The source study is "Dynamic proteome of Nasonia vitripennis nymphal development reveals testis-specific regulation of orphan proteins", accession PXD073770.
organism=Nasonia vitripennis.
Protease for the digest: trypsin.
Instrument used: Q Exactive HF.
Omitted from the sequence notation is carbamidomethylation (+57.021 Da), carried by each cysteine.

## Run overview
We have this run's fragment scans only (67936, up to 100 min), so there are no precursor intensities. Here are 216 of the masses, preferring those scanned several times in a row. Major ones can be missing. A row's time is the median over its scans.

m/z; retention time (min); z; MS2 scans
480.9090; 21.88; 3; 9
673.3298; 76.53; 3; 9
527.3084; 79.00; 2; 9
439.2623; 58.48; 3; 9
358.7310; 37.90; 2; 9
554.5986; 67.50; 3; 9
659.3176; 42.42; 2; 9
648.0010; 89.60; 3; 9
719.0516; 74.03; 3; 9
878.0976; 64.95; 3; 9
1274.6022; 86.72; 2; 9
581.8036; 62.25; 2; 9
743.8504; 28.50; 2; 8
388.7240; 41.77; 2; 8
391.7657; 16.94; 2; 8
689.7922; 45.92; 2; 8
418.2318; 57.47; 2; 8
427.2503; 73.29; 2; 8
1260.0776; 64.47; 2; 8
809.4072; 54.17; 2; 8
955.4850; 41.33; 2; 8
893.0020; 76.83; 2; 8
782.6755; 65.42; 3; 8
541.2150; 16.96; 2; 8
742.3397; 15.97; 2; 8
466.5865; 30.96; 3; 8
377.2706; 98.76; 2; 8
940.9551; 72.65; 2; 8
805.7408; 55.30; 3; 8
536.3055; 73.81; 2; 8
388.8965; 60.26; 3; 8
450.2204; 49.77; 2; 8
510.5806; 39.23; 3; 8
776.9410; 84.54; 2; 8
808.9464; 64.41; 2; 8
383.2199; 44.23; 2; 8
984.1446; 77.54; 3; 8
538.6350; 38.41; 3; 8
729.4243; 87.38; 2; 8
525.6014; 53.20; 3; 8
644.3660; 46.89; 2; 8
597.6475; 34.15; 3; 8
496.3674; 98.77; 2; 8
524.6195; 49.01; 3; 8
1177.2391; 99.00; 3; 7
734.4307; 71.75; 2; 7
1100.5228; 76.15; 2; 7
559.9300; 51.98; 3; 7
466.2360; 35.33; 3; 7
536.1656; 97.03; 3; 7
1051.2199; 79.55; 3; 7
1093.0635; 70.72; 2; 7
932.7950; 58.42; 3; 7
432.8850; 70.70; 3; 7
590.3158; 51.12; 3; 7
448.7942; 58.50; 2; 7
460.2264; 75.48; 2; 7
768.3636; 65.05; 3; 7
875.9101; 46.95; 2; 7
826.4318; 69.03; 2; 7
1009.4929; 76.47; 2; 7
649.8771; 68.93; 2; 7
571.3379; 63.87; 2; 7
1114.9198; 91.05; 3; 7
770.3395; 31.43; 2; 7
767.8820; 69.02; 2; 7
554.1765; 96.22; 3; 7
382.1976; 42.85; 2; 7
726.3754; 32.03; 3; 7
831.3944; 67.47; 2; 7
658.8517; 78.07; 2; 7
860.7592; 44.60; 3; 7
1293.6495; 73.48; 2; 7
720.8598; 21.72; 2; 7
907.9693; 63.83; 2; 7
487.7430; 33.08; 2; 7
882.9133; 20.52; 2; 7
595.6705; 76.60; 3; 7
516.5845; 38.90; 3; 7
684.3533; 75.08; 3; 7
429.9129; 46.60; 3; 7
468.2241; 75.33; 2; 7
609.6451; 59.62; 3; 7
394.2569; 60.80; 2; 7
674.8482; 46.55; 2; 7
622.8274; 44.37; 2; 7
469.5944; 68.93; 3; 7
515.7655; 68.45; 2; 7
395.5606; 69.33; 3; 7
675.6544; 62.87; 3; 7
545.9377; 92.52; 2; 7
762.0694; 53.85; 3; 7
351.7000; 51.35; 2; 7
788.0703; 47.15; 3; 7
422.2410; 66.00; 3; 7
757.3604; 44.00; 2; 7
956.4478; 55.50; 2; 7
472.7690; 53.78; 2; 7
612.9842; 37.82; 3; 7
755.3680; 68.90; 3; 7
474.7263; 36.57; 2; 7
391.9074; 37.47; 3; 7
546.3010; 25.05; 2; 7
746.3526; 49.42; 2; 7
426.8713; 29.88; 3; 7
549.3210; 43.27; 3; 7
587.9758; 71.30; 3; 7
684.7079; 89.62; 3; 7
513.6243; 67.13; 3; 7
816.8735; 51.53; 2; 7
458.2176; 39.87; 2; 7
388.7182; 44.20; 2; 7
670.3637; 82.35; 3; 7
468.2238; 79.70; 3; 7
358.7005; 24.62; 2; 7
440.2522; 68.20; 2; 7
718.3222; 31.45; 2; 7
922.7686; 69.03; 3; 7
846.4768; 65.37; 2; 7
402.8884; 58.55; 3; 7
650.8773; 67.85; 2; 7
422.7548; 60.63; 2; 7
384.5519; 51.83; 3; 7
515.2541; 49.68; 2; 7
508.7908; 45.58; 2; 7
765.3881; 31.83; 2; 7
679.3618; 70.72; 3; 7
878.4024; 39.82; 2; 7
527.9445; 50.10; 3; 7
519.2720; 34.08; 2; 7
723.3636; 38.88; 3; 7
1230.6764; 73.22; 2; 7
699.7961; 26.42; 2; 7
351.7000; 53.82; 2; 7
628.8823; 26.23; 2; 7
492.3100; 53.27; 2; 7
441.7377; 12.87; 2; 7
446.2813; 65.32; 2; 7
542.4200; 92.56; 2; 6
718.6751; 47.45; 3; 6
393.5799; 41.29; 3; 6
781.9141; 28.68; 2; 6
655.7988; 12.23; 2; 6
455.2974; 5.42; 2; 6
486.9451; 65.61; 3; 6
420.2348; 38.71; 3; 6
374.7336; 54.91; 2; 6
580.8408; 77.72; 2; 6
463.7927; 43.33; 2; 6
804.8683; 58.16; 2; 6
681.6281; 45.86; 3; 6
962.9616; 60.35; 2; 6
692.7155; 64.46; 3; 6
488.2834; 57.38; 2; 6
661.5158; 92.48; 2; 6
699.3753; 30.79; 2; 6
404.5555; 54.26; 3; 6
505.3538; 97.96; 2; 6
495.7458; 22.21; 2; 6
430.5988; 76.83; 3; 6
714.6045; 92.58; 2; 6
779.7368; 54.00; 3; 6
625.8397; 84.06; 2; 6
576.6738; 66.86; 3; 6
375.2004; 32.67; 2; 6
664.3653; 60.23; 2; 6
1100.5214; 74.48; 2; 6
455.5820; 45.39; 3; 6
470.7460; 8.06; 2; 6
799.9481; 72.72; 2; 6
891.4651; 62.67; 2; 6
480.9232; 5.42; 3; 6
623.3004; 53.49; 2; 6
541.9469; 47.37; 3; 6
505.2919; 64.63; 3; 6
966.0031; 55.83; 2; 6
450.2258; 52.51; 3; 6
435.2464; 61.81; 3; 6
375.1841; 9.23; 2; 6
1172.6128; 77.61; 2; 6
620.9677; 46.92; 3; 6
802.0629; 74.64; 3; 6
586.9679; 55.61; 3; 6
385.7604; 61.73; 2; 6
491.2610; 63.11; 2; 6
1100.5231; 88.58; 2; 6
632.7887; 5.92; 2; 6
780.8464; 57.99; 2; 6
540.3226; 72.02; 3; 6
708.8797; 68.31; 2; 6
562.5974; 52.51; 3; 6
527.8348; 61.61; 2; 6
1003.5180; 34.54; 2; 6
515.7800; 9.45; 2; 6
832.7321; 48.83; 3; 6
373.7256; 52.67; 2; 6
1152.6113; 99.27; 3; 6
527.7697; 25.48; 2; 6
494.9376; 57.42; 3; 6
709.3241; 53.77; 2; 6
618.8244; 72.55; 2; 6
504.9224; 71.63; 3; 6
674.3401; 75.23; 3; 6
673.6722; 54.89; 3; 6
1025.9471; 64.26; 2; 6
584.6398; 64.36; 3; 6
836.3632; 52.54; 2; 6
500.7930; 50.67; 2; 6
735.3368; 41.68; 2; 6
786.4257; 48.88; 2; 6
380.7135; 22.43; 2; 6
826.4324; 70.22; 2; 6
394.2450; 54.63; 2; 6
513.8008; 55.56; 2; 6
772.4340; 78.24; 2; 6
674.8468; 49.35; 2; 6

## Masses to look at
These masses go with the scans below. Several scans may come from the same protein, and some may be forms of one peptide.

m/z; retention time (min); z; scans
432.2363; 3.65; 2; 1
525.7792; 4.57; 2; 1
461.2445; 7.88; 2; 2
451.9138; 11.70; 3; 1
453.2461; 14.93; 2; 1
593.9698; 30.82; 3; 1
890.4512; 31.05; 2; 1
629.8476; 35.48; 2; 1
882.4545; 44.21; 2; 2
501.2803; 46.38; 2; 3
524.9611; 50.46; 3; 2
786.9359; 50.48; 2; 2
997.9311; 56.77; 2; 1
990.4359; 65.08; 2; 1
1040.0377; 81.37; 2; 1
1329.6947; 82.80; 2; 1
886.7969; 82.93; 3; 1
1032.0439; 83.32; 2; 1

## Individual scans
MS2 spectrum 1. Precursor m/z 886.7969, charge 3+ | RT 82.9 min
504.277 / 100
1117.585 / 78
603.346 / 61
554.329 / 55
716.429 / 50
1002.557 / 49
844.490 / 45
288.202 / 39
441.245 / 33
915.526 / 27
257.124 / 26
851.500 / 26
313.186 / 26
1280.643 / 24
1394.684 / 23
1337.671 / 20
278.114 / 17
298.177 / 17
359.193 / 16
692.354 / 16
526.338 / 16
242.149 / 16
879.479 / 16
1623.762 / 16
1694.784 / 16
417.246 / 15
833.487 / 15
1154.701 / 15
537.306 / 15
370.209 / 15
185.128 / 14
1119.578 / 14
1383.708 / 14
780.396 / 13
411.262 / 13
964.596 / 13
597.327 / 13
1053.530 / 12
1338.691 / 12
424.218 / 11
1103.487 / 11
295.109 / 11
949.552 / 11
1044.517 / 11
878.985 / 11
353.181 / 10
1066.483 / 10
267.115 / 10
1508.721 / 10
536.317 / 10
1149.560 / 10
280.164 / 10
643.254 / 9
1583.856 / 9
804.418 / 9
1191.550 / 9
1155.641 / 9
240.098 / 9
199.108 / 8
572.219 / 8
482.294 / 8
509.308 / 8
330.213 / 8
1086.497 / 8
Fragment assignments: 288.202 -> y2, 417.246 -> y3, 504.277 -> y4, 603.346 -> y5, 716.429 -> y6, 844.490 -> y7, 915.526 -> y8, 1002.557 -> y9, 1117.585 -> y10, 1280.643 -> y11, 1337.671 -> y12, 1394.684 -> y13, 1508.721 -> y14, 1623.762 -> y15, 1694.784 -> y16, 185.128 -> b2, 313.186 -> b3, 441.245 -> b4, 554.329 -> b5, 851.500 -> b8, 1044.517 -> y20-NH3++, 424.218 -> b4-NH3, 536.317 -> b5-H2O, 537.306 -> b5-NH3, 833.487 -> b8-H2O, 526.338 -> a5, 199.108 -> internal PT, 242.149 -> internal LQ, 257.124 -> internal QQ, 278.114 -> internal GGY, 280.164 -> internal PTV-H2O, 298.177 -> internal PTV, 370.209 -> internal LQQ, 411.262 -> internal LPTV, 482.294 -> internal PTVIA, 597.327 -> internal PTVIAD
Best match: ALQQLPTVIADNGGYDSAQLVSELR
Probability correct: 0.99
Alternatives: nothing close
Protein: T-complex protein 1 subunit beta (A0A7M7LNN9)

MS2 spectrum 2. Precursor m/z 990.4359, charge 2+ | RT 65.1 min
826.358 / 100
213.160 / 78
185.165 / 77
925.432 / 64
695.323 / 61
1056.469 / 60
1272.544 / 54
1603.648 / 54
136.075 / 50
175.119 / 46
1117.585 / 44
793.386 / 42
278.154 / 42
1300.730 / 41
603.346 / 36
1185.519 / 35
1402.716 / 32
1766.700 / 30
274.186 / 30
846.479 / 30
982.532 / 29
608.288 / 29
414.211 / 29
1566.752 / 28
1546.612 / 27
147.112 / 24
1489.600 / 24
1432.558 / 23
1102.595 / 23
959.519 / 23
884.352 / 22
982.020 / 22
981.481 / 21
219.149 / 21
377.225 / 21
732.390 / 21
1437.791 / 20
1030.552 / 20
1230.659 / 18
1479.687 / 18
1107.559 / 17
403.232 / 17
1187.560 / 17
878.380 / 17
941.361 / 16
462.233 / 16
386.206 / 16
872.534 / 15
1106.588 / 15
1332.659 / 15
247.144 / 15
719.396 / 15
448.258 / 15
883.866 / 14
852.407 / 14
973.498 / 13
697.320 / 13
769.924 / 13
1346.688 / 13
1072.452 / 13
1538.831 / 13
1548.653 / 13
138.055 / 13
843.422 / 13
Fragment assignments: 147.112 -> y1, 278.154 -> y2, 377.225 -> y3, 448.258 -> y4, 608.288 -> y5, 695.323 -> y6, 826.358 -> y7, 925.432 -> y8, 1056.469 -> y9, 1185.519 -> y10, 1272.544 -> y11, 1432.558 -> y12, 1489.600 -> y13, 1546.612 -> y14, 1603.648 -> y15, 1766.700 -> y16, 883.866 -> y16++, 213.160 -> b2, 185.165 -> a2, 136.075 -> Imm-Y
Best match: IVYGGGCSEMVMSCAVMK at M+1
Probability correct: 0.99
Alternatives: nothing close
Protein: T-complex protein 1 subunit beta (A0A7M7LNN9)

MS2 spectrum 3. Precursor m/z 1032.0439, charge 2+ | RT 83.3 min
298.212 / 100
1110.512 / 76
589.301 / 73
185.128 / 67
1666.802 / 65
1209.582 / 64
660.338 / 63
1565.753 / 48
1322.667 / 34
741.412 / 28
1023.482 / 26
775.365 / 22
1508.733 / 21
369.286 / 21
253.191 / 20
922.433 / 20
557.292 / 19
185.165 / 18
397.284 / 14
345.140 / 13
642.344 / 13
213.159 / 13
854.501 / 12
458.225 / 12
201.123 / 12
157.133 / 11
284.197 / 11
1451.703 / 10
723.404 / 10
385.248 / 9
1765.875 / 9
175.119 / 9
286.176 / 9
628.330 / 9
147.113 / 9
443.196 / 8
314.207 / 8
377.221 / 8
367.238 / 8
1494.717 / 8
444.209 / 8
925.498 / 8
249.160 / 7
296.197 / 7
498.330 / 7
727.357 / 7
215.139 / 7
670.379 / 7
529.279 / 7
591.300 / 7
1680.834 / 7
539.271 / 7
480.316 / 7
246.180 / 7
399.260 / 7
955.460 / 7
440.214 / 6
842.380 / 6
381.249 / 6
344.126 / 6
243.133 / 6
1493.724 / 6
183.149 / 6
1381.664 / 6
Fragment assignments: 147.113 -> y1, 246.180 -> y2, 377.221 -> y3, 589.301 -> y5, 660.338 -> y6, 775.365 -> y7, 922.433 -> y8, 1023.482 -> y9, 1110.512 -> y10, 1209.582 -> y11, 1322.667 -> y12, 1451.703 -> y13, 1508.733 -> y14, 1565.753 -> y15, 1666.802 -> y16, 1765.875 -> y17, 185.128 -> b2, 298.212 -> b3, 397.284 -> b4, 498.330 -> b5, 741.412 -> b8, 854.501 -> b9, 480.316 -> b5-H2O, 723.404 -> b8-H2O, 157.133 -> a2, 369.286 -> a4, 185.165 -> internal LV-CO, 201.123 -> internal VT, 213.159 -> internal LV, 215.139 -> internal EI-CO, 243.133 -> internal EI, 284.197 -> internal ALV, 296.197 -> internal LVT-H2O, 314.207 -> internal LVT, 344.126 -> internal PDM, 345.140 -> internal TGGE, 443.196 -> internal PDMV
Best match: LALVTGGEIVSTFDAPDMVK
Probability correct: 0.99
Alternatives: nothing close
Protein: T-complex protein 1 subunit beta (A0A7M7LNN9)

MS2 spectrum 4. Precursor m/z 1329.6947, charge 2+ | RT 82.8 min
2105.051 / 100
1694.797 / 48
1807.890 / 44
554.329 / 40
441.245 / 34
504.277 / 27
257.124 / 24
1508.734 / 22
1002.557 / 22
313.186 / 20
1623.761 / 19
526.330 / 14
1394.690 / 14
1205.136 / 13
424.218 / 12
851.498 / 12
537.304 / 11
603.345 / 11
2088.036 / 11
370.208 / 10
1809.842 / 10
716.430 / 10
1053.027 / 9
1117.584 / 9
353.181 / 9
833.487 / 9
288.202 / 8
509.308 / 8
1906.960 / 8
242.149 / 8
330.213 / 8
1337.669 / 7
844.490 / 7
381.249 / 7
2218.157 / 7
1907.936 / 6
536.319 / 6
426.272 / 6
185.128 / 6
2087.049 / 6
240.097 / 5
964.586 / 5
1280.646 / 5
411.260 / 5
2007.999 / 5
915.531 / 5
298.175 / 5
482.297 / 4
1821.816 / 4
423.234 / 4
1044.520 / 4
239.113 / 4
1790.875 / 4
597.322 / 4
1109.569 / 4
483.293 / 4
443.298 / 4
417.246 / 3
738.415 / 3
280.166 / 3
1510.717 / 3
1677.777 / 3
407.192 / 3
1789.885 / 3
The same neutral mass as scan 1, at another charge and at about the same time. The peaks in common include that scan's y9, y10, y11, y12, y13, y14, y15 and y16.
Fragment assignments: 288.202 -> y2, 417.246 -> y3, 504.277 -> y4, 603.345 -> y5, 716.430 -> y6, 844.490 -> y7, 915.531 -> y8, 1002.557 -> y9, 1117.584 -> y10, 1280.646 -> y11, 1337.669 -> y12, 1394.690 -> y13, 1508.734 -> y14, 1623.761 -> y15, 1694.797 -> y16, 1807.890 -> y17, 1906.960 -> y18, 2007.999 -> y19, 2105.051 -> y20, 1053.027 -> y20++, 1109.569 -> y21++, 185.128 -> b2, 313.186 -> b3, 441.245 -> b4, 554.329 -> b5, 851.498 -> b8, 964.586 -> b9, 1677.777 -> y16-NH3, 1789.885 -> y17-H2O, 2087.049 -> y20-H2O, 2088.036 -> y20-NH3, 1044.520 -> y20-NH3++, 423.234 -> b4-H2O, 424.218 -> b4-NH3, 536.319 -> b5-H2O, 537.304 -> b5-NH3, 833.487 -> b8-H2O, 526.330 -> a5, 242.149 -> internal LQ, 257.124 -> internal QQ, 280.166 -> internal PTV-H2O, 298.175 -> internal PTV, 370.208 -> internal LQQ, 411.260 -> internal LPTV, 482.297 -> internal PTVIA, 483.293 -> internal LQQL, 597.322 -> internal PTVIAD, 1790.875 -> y17-H2O 13C
Best match: ALQQLPTVIADNGGYDSAQLVSELR
Probability correct: 0.99
Alternatives: nothing close
Protein: T-complex protein 1 subunit beta (A0A7M7LNN9)

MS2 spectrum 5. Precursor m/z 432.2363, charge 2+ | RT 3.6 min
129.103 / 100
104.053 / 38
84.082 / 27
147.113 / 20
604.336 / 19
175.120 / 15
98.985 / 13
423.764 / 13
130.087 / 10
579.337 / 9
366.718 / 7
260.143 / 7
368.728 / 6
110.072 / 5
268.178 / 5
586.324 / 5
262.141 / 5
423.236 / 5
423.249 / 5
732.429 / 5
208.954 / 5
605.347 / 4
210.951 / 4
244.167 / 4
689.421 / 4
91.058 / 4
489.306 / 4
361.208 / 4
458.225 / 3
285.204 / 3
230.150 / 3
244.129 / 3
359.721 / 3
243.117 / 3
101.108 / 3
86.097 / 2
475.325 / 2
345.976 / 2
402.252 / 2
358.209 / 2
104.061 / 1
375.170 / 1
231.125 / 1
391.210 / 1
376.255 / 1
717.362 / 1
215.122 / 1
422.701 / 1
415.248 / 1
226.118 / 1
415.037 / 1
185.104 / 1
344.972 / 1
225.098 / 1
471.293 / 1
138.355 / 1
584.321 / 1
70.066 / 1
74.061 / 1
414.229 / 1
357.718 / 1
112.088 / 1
Fragment assignments: 147.113 -> y1, 262.141 -> y2, 361.208 -> y3, 489.306 -> y4, 604.336 -> y5, 732.429 -> y6, 366.718 -> y6++, 260.143 -> b2, 375.170 -> b3, 717.362 -> b6, 129.103 -> y1-H2O, 130.087 -> y1-NH3, 244.129 -> y2-H2O, 471.293 -> y4-H2O, 586.324 -> y5-H2O, 358.209 -> y6-NH3++, 243.117 -> b2-NH3, 584.321 -> b5-H2O, 423.236 -> parent-H2O++, 458.225 -> internal DKVD, 84.082 -> Imm-K-NH3, 101.108 -> Imm-K, 104.053 -> Imm-M
Best match: MKDKVDK
Probability correct: 0.99
Alternatives: nothing close
Protein: T-complex protein 1 subunit beta (A0A7M7LNN9)

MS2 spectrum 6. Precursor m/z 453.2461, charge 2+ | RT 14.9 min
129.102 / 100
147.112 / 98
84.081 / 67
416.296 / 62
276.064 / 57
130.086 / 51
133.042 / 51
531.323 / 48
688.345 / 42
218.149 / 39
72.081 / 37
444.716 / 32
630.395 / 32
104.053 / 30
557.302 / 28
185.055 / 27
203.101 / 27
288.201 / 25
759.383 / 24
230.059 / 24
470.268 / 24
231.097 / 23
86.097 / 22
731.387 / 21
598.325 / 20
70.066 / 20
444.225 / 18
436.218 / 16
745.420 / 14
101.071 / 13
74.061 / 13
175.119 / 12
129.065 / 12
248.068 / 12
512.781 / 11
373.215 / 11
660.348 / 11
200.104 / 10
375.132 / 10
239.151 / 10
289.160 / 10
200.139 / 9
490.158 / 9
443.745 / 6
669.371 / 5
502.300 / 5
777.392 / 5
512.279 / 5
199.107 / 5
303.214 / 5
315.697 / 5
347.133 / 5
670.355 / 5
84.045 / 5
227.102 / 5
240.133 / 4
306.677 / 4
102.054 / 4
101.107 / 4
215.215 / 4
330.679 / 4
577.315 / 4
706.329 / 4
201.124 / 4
Fragment assignments: 147.112 -> y1, 218.149 -> y2, 436.218 -> y4, 470.268 -> b4, 557.302 -> b5, 688.345 -> b6, 759.383 -> b7, 129.102 -> y1-H2O, 130.086 -> y1-NH3, 200.139 -> y2-H2O, 201.124 -> y2-NH3, 239.151 -> b2-NH3, 660.348 -> a6, 731.387 -> a7, 72.081 -> Imm-V, 84.081 -> Imm-K-NH3, 101.107 -> Imm-K, 104.053 -> Imm-M
Best match: VRVDSMAK
Probability correct: 0.95
Alternatives: nothing close
Protein: T-complex protein 1 subunit beta (A0A7M7LNN9)
Probable second peptide in the scan: CDVDIRK, 2+, precursor 453.23. Ions: 276.064 -> b2, 303.214 -> y2, 375.132 -> b3, 416.296 -> y3, 490.158 -> b4, 531.323 -> y4, 630.395 -> y5, 745.420 -> y6

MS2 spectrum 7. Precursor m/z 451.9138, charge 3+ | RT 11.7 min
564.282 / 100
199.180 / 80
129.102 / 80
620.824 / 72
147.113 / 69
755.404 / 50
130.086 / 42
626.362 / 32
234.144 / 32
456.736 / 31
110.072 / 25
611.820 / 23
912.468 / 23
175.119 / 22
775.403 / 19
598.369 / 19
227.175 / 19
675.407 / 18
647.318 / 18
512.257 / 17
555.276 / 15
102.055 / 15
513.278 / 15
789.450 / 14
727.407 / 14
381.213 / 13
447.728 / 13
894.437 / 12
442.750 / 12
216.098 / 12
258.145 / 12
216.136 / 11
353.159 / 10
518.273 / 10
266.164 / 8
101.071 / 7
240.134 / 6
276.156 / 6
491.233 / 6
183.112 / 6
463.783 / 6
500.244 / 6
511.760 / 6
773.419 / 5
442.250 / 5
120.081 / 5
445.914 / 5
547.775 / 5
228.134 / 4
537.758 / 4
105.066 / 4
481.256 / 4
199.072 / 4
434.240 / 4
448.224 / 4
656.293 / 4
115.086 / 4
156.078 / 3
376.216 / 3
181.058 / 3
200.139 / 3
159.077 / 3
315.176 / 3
Fragment assignments: 147.113 -> y1, 234.144 -> y2, 381.213 -> y3, 518.273 -> y4, 647.318 -> y5, 775.403 -> y6, 912.468 -> y7, 456.736 -> y7++, 564.282 -> y9++, 620.824 -> y10++, 227.175 -> b2, 129.102 -> y1-H2O, 130.086 -> y1-NH3, 216.136 -> y2-H2O, 447.728 -> y7-H2O++, 448.224 -> y7-NH3++, 511.760 -> y8-H2O++, 512.257 -> y8-NH3++, 555.276 -> y9-H2O++, 611.820 -> y10-H2O++, 199.180 -> a2, 445.914 -> parent-H2O+++, 216.098 -> internal SQ, 240.134 -> internal KE-H2O, 258.145 -> internal KE, 353.159 -> internal SQH, 101.071 -> Imm-Q, 102.055 -> Imm-E, 110.072 -> Imm-H, 120.081 -> Imm-F
Best match: ILSQHKEHFSK
Probability correct: 0.99
Alternatives: nothing close
Protein: T-complex protein 1 subunit beta (A0A7M7LNN9)

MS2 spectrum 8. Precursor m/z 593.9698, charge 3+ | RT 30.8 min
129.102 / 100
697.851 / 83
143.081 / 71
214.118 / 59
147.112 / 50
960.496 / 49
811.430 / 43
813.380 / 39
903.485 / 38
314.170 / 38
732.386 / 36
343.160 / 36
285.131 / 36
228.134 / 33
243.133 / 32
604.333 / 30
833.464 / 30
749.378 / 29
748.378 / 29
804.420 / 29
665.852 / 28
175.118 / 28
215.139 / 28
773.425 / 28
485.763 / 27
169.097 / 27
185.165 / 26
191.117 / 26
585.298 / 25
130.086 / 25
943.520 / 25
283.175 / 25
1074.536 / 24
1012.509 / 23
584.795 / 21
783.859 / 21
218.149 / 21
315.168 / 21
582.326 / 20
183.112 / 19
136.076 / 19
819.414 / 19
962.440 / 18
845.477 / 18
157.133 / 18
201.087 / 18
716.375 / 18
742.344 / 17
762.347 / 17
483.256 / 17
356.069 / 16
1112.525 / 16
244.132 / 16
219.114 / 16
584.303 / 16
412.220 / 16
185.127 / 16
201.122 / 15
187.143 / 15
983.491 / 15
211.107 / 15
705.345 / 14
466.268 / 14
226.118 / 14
Fragment assignments: 147.112 -> y1, 218.149 -> y2, 183.112 -> y3++, 466.268 -> y4, 742.344 -> y6, 813.380 -> y7, 983.491 -> y9, 1112.525 -> y10, 697.851 -> y13++, 748.378 -> y14++, 819.414 -> y16++, 143.081 -> b2, 214.118 -> b3, 483.256 -> b6, 129.102 -> y1-H2O, 130.086 -> y1-NH3, 201.122 -> y2-NH3, 749.378 -> y7-CH4SO, 665.852 -> y13-CH4SO++, 716.375 -> y14-CH4SO++, 584.303 -> b13-H2O++, 584.795 -> b13-NH3++, 283.175 -> internal PGK, 315.168 -> internal GKE, 412.220 -> internal PGKE, 582.326 -> internal PGKEAV, 585.298 -> b13-NH3++ 13C
Best match: AAAATPGKEAVAM[+15.9949]ETFAK
Probability correct: 0.99
Alternatives: nothing close
Protein: T-complex protein 1 subunit beta (A0A7M7LNN9)
Probable second peptide in the scan: LNDLQTQVEK, 2+, precursor 594.32. Ions: 228.134 -> b2, 343.160 -> b3, 604.333 -> y5, 732.386 -> y6, 960.496 -> y8, 1074.536 -> y9

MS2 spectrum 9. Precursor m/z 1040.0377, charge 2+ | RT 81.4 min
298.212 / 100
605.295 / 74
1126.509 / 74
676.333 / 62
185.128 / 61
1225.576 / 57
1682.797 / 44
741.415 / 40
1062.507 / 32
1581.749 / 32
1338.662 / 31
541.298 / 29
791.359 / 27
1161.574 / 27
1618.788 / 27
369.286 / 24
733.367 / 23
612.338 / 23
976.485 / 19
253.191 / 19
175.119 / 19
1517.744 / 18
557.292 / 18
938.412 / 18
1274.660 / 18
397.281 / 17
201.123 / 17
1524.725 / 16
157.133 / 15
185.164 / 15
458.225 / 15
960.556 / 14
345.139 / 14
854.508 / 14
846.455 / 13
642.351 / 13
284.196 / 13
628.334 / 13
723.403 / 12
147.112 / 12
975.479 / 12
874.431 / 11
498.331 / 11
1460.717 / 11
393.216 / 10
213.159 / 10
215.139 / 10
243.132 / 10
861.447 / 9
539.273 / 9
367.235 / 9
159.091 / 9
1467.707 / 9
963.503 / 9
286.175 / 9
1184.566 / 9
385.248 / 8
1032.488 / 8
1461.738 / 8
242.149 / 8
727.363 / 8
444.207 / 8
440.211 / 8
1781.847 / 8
Relative to scan 3, this peptide measures about 15.99 Da heavier. Recurring here: scan 3's b2, b3, b4, b5, b8, b9 and y1. Moved by the same mass: scan 3's y3 to 393.216, y5 to 605.295, y6 to 676.333, y7 to 791.359, y10 to 1126.509.
Fragment assignments: 147.112 -> y1, 393.216 -> y3, 605.295 -> y5, 676.333 -> y6, 791.359 -> y7, 1126.509 -> y10, 1225.576 -> y11, 1338.662 -> y12, 1467.707 -> y13, 1524.725 -> y14, 1581.749 -> y15, 1682.797 -> y16, 1781.847 -> y17, 185.128 -> b2, 298.212 -> b3, 397.281 -> b4, 498.331 -> b5, 741.415 -> b8, 854.508 -> b9, 541.298 -> y5-CH4SO, 612.338 -> y6-CH4SO, 727.363 -> y7-CH4SO, 874.431 -> y8-CH4SO, 975.479 -> y9-CH4SO, 1062.507 -> y10-CH4SO, 1161.574 -> y11-CH4SO, 1274.660 -> y12-CH4SO, 1460.717 -> y14-CH4SO, 1517.744 -> y15-CH4SO, 1618.788 -> y16-CH4SO, 723.403 -> b8-H2O, 157.133 -> a2, 369.286 -> a4, 185.164 -> internal LV-CO, 201.123 -> internal VT, 213.159 -> internal LV, 215.139 -> internal EI-CO, 243.132 -> internal EI, 284.196 -> internal ALV, 345.139 -> internal TGGE
Best match: LALVTGGEIVSTFDAPDM[+15.9949]VK
Probability correct: 0.99
Alternatives: nothing close
Protein: T-complex protein 1 subunit beta (A0A7M7LNN9)

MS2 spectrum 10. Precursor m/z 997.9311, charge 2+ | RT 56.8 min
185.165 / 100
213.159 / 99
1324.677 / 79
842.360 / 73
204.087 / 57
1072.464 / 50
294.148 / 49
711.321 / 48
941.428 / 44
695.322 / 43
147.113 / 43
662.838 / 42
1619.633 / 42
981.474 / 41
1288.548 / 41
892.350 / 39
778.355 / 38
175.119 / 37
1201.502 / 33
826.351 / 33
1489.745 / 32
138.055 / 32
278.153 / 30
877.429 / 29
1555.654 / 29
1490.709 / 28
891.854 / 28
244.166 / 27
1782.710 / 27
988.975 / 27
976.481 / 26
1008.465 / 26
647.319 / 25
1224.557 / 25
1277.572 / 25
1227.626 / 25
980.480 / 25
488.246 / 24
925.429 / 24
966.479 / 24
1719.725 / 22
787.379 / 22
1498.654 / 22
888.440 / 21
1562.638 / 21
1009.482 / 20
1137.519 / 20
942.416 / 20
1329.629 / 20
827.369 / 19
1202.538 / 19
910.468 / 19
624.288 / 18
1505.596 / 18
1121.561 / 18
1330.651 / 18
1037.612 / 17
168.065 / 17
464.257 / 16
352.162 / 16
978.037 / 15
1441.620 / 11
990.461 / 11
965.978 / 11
Fragment assignments: 147.113 -> y1, 294.148 -> y2, 464.257 -> y4, 624.288 -> y5, 711.321 -> y6, 842.360 -> y7, 941.428 -> y8, 1072.464 -> y9, 1201.502 -> y10, 1288.548 -> y11, 1505.596 -> y13, 1562.638 -> y14, 1619.633 -> y15, 1782.710 -> y16, 891.854 -> y16++, 213.159 -> b2, 647.319 -> y6-CH4SO, 778.355 -> y7-CH4SO, 877.429 -> y8-CH4SO, 1008.465 -> y9-CH4SO, 1137.519 -> y10-CH4SO, 185.165 -> a2, 892.350 -> y16++ 13C
Best match: IVYGGGCSEMVMSCAVM[+15.9949]K
Probability correct: 0.99
Alternatives: nothing close
Protein: T-complex protein 1 subunit beta (A0A7M7LNN9)

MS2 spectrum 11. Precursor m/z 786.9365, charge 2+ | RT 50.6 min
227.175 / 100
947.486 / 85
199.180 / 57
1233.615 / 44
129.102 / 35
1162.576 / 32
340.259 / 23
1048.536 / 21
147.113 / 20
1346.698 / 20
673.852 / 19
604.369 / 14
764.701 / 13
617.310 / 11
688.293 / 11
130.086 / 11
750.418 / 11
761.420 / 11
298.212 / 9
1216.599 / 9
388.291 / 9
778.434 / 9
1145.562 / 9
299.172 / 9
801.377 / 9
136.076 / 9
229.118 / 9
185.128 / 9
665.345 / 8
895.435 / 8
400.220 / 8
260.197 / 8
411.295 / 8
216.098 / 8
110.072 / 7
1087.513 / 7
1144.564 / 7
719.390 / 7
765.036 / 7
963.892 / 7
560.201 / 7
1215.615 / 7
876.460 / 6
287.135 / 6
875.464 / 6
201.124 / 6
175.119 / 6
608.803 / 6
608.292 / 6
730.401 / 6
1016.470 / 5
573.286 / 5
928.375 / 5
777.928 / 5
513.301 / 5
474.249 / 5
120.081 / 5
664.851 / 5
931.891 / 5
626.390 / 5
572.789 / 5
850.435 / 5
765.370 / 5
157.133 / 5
Fragment assignments: 147.113 -> y1, 260.197 -> y2, 388.291 -> y3, 604.369 -> y5, 719.390 -> y6, 850.435 -> y7, 947.486 -> y8, 474.249 -> y8++, 1048.536 -> y9, 1162.576 -> y10, 1233.615 -> y11, 617.310 -> y11++, 1346.698 -> y12, 673.852 -> y12++, 730.401 -> y13++, 227.175 -> b2, 340.259 -> b3, 411.295 -> b4, 626.390 -> b6, 129.102 -> y1-H2O, 130.086 -> y1-NH3, 1144.564 -> y10-H2O, 572.789 -> y10-H2O++, 608.803 -> y11-NH3++, 664.851 -> y12-H2O++, 665.345 -> y12-NH3++, 199.180 -> a2, 777.928 -> parent-H2O++, 157.133 -> internal IA-CO, 185.128 -> internal IA, 216.098 -> internal NT, 287.135 -> internal ANT, 298.212 -> internal LIA, 299.172 -> internal IAN, 400.220 -> internal IANT, 560.201 -> internal PMDTD, 688.293 -> internal PMDTDK, 573.286 -> y10-H2O++ 13C, 778.434 -> parent-H2O++ 13C, 1145.562 -> y10-H2O 13C
Best match: ILIANTPMDTDKIK
Probability correct: 0.99
Alternatives: nothing close
Protein: T-complex protein 1 subunit beta (A0A7M7LNN9)

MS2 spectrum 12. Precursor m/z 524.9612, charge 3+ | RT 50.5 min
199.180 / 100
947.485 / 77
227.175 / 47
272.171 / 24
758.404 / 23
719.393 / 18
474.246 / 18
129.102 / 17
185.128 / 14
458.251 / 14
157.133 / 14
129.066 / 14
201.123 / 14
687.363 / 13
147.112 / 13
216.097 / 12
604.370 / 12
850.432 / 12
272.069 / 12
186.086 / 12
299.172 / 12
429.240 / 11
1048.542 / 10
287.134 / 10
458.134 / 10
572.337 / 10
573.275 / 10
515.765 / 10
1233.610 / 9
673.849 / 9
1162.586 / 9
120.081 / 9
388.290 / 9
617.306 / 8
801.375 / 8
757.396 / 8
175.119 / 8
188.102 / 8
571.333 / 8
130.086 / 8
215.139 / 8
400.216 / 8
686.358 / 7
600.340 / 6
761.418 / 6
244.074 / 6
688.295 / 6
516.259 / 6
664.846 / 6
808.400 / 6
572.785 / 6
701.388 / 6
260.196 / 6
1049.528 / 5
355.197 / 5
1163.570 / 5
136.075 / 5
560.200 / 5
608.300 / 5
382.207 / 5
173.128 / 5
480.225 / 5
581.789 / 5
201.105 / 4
The same neutral mass as scan 11, in a different charge state and at about the same time. Shared peaks include that scan's y7, y8, y8++, y9, y10, y11, y11++ and y12++.
Fragment assignments: 147.112 -> y1, 260.196 -> y2, 388.290 -> y3, 604.370 -> y5, 719.393 -> y6, 850.432 -> y7, 947.485 -> y8, 474.246 -> y8++, 1048.542 -> y9, 1162.586 -> y10, 581.789 -> y10++, 1233.610 -> y11, 617.306 -> y11++, 673.849 -> y12++, 227.175 -> b2, 129.102 -> y1-H2O, 130.086 -> y1-NH3, 701.388 -> y6-H2O, 515.765 -> y9-H2O++, 516.259 -> y9-NH3++, 572.785 -> y10-H2O++, 573.275 -> y10-NH3++, 608.300 -> y11-H2O++, 664.846 -> y12-H2O++, 199.180 -> a2, 157.133 -> internal IA-CO, 185.128 -> internal IA, 186.086 -> internal AN, 188.102 -> internal NT-CO, 216.097 -> internal NT, 287.134 -> internal ANT, 299.172 -> internal IAN, 400.216 -> internal IANT, 560.200 -> internal PMDTD, 688.295 -> internal PMDTDK
Best match: ILIANTPMDTDKIK
Probability correct: 0.99
Alternatives: nothing close
Protein: T-complex protein 1 subunit beta (A0A7M7LNN9)

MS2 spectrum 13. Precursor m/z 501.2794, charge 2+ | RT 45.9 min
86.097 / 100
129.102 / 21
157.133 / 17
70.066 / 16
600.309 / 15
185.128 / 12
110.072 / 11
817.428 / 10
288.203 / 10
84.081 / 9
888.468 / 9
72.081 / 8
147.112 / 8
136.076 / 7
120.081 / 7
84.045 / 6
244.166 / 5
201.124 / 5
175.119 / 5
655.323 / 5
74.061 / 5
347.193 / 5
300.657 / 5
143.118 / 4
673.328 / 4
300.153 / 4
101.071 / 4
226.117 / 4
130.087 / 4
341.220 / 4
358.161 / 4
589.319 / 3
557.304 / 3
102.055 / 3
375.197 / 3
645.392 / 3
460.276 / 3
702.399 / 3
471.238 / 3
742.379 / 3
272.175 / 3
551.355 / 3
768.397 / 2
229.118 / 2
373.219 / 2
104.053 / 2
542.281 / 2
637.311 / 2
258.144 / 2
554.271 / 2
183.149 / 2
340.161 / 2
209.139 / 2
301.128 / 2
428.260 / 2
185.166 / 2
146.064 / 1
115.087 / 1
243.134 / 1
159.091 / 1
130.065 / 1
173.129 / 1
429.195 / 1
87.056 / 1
Fragment assignments: 147.112 -> y1, 347.193 -> y3, 460.276 -> y4, 589.319 -> y5, 702.399 -> y6, 817.428 -> y7, 888.468 -> y8, 185.128 -> b2, 300.153 -> b3, 542.281 -> b5, 129.102 -> y1-H2O, 130.087 -> y1-NH3, 258.144 -> y2-H2O, 157.133 -> a2, 201.124 -> internal DL-CO, 229.118 -> internal DL, 243.134 -> internal LE, 358.161 -> internal DLE, 429.195 -> internal ADLE, 84.045 -> Imm-E-H2O, 84.081 -> Imm-K-NH3, 86.097 -> Imm-L/I, 102.055 -> Imm-E
Best match: IADLELAEK
Probability correct: 0.99
Alternatives: nothing close
Protein: T-complex protein 1 subunit beta (A0A7M7LNN9)
Probable second peptide in the scan: HYGLTTIIPQNNK, 3+, precursor 500.27. Ions: 301.128 -> b2, 375.197 -> y3, 471.238 -> b4, 600.309 -> y5, 673.328 -> b6

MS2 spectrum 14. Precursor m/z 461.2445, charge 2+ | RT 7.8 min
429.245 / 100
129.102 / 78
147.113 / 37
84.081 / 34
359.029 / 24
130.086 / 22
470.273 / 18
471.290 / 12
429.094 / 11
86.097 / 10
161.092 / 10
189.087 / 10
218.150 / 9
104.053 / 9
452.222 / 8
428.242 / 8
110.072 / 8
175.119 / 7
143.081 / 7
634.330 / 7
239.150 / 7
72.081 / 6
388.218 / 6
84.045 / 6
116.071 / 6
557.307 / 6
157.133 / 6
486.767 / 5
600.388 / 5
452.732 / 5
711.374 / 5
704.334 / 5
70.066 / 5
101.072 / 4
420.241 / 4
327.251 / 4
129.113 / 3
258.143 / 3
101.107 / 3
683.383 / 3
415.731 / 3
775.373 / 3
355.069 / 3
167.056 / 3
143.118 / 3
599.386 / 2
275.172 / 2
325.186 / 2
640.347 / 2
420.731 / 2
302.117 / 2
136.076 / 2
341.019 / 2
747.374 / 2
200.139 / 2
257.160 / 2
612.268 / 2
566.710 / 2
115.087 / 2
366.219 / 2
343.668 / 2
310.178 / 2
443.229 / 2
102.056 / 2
Against scan 6, the neutral mass is about 16.00 Da heavier. Recurring here: scan 6's b4, b5, y1 and y2. Shifted by that mass: that scan's b6 to 704.334, b7 to 775.373, y4 to 452.222.
Fragment assignments: 147.113 -> y1, 218.150 -> y2, 452.222 -> y4, 470.273 -> b4, 557.307 -> b5, 704.334 -> b6, 775.373 -> b7, 129.102 -> y1-H2O, 130.086 -> y1-NH3, 200.139 -> y2-H2O, 388.218 -> y4-CH4SO, 239.150 -> b2-NH3, 343.668 -> b6-H2O++, 711.374 -> b7-CH4SO, 327.251 -> a3, 429.245 -> parent-CH4SO++, 452.732 -> parent-NH3++, 72.081 -> Imm-V, 84.081 -> Imm-K-NH3, 101.107 -> Imm-K, 104.053 -> Imm-M, 129.113 -> Imm-R
Best match: VRVDSM[+15.9949]AK
Probability correct: 0.95
Alternatives: nothing close
Protein: T-complex protein 1 subunit beta (A0A7M7LNN9)

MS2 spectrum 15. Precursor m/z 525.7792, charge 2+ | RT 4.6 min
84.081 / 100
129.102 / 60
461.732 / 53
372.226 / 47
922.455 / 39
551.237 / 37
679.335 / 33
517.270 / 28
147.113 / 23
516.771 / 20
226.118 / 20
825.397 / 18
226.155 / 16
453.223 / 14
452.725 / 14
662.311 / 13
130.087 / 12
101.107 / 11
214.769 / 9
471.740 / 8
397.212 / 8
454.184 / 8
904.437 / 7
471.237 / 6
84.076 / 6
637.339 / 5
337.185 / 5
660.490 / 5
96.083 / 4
Fragment assignments: 147.113 -> y1, 372.226 -> y3, 637.339 -> y5, 825.397 -> y7, 922.455 -> y8, 461.732 -> y8++, 226.155 -> b2, 679.335 -> b6, 904.437 -> b8, 452.725 -> b8++, 129.102 -> y1-H2O, 130.087 -> y1-NH3, 453.223 -> y8-NH3++, 662.311 -> b6-NH3, 101.107 -> a1, 516.771 -> parent-H2O++, 517.270 -> parent-NH3++, 226.118 -> internal QP, 454.184 -> internal GMHQ, 551.237 -> internal PGMHQ, 84.081 -> Imm-K-NH3
Best match: KPGMHQPQK
Probability correct: 0.99
Alternatives: nothing close
Protein: T-complex protein 1 subunit beta (A0A7M7LNN9)

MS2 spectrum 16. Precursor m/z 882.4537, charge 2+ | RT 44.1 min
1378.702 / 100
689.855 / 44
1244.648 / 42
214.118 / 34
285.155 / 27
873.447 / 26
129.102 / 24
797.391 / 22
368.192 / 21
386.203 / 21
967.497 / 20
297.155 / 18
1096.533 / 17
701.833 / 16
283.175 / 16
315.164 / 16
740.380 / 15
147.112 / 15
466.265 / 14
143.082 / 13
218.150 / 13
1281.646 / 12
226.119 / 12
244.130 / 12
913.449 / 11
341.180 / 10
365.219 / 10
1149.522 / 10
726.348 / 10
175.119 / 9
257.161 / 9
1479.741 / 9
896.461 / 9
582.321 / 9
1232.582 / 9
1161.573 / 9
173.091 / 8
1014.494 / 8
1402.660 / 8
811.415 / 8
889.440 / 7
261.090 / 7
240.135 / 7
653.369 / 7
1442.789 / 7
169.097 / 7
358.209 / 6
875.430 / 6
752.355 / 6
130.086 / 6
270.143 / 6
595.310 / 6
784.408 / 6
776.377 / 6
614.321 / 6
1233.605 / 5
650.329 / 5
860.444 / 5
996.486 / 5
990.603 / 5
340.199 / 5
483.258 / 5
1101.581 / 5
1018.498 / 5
Against scan 8, this peptide measures about 15.99 Da lighter. The peaks in common include that scan's b2, b3, b6, y1, y2 and y4. Moved by the same mass, divided by the ion's charge: that scan's y6 to 726.348, y7 to 797.391, y9 to 967.497, y10 to 1096.533, y13++ to 689.855.
Fragment assignments: 147.112 -> y1, 218.150 -> y2, 365.219 -> y3, 466.265 -> y4, 595.310 -> y5, 726.348 -> y6, 797.391 -> y7, 896.461 -> y8, 967.497 -> y9, 1096.533 -> y10, 1281.646 -> y12, 1378.702 -> y13, 689.855 -> y13++, 1479.741 -> y14, 740.380 -> y14++, 811.415 -> y16++, 143.082 -> b2, 214.118 -> b3, 285.155 -> b4, 386.203 -> b5, 483.258 -> b6, 129.102 -> y1-H2O, 130.086 -> y1-NH3, 368.192 -> b5-H2O, 257.161 -> a4, 358.209 -> a5, 873.447 -> parent-H2O++, 173.091 -> internal AT, 226.119 -> internal AAT-H2O, 244.130 -> internal AAT, 261.090 -> internal ME, 270.143 -> internal ATP, 283.175 -> internal PGK, 297.155 -> internal GKE-H2O, 315.164 -> internal GKE, 341.180 -> internal AATP, 582.321 -> internal PGKEAV
Best match: AAAATPGKEAVAMETFAK
Probability correct: 0.99
Alternatives: nothing close
Protein: T-complex protein 1 subunit beta (A0A7M7LNN9)

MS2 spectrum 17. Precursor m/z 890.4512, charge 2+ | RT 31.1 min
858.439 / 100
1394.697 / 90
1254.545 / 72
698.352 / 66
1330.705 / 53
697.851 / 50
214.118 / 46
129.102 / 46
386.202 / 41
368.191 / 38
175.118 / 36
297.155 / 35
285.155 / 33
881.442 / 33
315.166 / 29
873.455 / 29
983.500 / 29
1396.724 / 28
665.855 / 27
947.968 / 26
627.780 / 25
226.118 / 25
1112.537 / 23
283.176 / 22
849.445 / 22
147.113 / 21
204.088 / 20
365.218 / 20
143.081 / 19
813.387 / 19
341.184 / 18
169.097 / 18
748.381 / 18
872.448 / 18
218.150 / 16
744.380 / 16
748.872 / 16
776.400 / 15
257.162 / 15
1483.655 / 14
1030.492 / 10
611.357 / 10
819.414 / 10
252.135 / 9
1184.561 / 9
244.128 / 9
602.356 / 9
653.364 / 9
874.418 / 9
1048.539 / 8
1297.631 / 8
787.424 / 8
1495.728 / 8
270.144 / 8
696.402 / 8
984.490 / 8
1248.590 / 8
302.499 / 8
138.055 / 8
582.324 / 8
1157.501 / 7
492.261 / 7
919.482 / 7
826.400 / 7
Same neutral mass as scan 8, at another charge and at about the same time. Shared peaks include scan 8's y1, y2, y7, y9, y10, y13++, y14++ and y16++.
Fragment assignments: 147.113 -> y1, 218.150 -> y2, 365.218 -> y3, 813.387 -> y7, 983.500 -> y9, 1112.537 -> y10, 1297.631 -> y12, 1394.697 -> y13, 697.851 -> y13++, 1495.728 -> y14, 748.381 -> y14++, 819.414 -> y16++, 143.081 -> b2, 214.118 -> b3, 285.155 -> b4, 386.202 -> b5, 129.102 -> y1-H2O, 919.482 -> y9-CH4SO, 1330.705 -> y13-CH4SO, 665.855 -> y13-CH4SO++, 368.191 -> b5-H2O, 257.162 -> a4, 881.442 -> parent-H2O++, 226.118 -> internal AAT-H2O, 244.128 -> internal AAT, 252.135 -> internal ATP-H2O, 270.144 -> internal ATP, 283.176 -> internal PGK, 297.155 -> internal GKE-H2O, 315.166 -> internal GKE, 341.184 -> internal AATP, 582.324 -> internal PGKEAV, 698.352 -> y13++ 13C
Best match: AAAATPGKEAVAM[+15.9949]ETFAK
Probability correct: 0.99
Alternatives: nothing close
Protein: T-complex protein 1 subunit beta (A0A7M7LNN9)

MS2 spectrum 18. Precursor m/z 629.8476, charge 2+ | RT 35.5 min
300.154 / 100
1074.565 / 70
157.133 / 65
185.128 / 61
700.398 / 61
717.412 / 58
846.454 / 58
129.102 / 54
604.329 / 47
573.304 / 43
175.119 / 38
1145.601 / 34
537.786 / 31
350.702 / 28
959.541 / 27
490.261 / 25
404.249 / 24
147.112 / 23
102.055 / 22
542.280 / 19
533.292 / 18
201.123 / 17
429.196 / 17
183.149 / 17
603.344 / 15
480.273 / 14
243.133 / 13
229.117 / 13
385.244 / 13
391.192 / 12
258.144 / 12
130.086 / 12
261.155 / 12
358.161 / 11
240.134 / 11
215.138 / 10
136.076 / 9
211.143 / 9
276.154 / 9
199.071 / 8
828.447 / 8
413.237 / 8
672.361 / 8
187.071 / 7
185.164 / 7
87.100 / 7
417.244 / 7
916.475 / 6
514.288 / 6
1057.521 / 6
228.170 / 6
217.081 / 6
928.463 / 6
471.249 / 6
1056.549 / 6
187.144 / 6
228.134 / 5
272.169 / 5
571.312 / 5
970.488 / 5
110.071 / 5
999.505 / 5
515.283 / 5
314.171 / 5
Relative to scan 13, the neutral mass is about 257.14 Da heavier. Shared peaks include scan 13's b2, b3, b5 and y1. Moved by the same mass: scan 13's y3 to 604.329 (y5 here), y4 to 717.412 (y6 here), y5 to 846.454 (y7 here), y6 to 959.541 (y8 here), y7 to 1074.565 (y9 here).
Fragment assignments: 147.112 -> y1, 276.154 -> y2, 404.249 -> y3, 533.292 -> y4, 604.329 -> y5, 717.412 -> y6, 846.454 -> y7, 959.541 -> y8, 480.273 -> y8++, 1074.565 -> y9, 537.786 -> y9++, 1145.601 -> y10, 573.304 -> y10++, 185.128 -> b2, 300.154 -> b3, 413.237 -> b4, 542.280 -> b5, 129.102 -> y1-H2O, 130.086 -> y1-NH3, 258.144 -> y2-H2O, 515.283 -> y4-H2O, 828.447 -> y7-H2O, 1056.549 -> y9-H2O, 157.133 -> a2, 385.244 -> a4, 514.288 -> a5, 187.071 -> internal AD, 201.123 -> internal DL-CO, 215.138 -> internal LE-CO, 229.117 -> internal DL, 243.133 -> internal LE, 314.171 -> internal ELA, 358.161 -> internal DLE, 429.196 -> internal ADLE, 102.055 -> Imm-E
Best match: IADLELAEKEK
Probability correct: 0.99
Alternatives: nothing close
Protein: T-complex protein 1 subunit beta (A0A7M7LNN9)

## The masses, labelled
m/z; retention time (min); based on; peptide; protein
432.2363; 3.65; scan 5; MKDKVDK; T-complex protein 1 subunit beta (A0A7M7LNN9)
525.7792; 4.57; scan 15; KPGMHQPQK; T-complex protein 1 subunit beta (A0A7M7LNN9)
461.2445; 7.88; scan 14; VRVDSM[+15.9949]AK; T-complex protein 1 subunit beta (A0A7M7LNN9)
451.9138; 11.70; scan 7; ILSQHKEHFSK; T-complex protein 1 subunit beta (A0A7M7LNN9)
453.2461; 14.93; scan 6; VRVDSMAK; T-complex protein 1 subunit beta (A0A7M7LNN9)
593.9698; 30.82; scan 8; AAAATPGKEAVAM[+15.9949]ETFAK; T-complex protein 1 subunit beta (A0A7M7LNN9)
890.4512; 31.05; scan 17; AAAATPGKEAVAM[+15.9949]ETFAK; T-complex protein 1 subunit beta (A0A7M7LNN9)
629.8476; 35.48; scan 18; IADLELAEKEK; T-complex protein 1 subunit beta (A0A7M7LNN9)
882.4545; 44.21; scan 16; AAAATPGKEAVAMETFAK; T-complex protein 1 subunit beta (A0A7M7LNN9)
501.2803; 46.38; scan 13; IADLELAEK; T-complex protein 1 subunit beta (A0A7M7LNN9)
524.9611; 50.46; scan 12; ILIANTPMDTDKIK; T-complex protein 1 subunit beta (A0A7M7LNN9)
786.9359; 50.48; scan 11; ILIANTPMDTDKIK; T-complex protein 1 subunit beta (A0A7M7LNN9)
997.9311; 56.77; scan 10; IVYGGGCSEMVMSCAVM[+15.9949]K; T-complex protein 1 subunit beta (A0A7M7LNN9)
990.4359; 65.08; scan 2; IVYGGGCSEMVMSCAVMK at M+1; T-complex protein 1 subunit beta (A0A7M7LNN9)
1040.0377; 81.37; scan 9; LALVTGGEIVSTFDAPDM[+15.9949]VK; T-complex protein 1 subunit beta (A0A7M7LNN9)
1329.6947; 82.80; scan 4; ALQQLPTVIADNGGYDSAQLVSELR; T-complex protein 1 subunit beta (A0A7M7LNN9)
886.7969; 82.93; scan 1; ALQQLPTVIADNGGYDSAQLVSELR; T-complex protein 1 subunit beta (A0A7M7LNN9)
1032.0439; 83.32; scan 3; LALVTGGEIVSTFDAPDMVK; T-complex protein 1 subunit beta (A0A7M7LNN9)

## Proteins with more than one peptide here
- Scans 1, 2, 3, 4, 5, 6, 7, 8, 9, 10, 11, 12, 13, 14, 15, 16, 17 and 18: 11 peptides of T-complex protein 1 subunit beta (A0A7M7LNN9). These scans cover residues 170-180, 222-230, 236-249, 255-280, 322-341 and 405-465 of its 534 residues.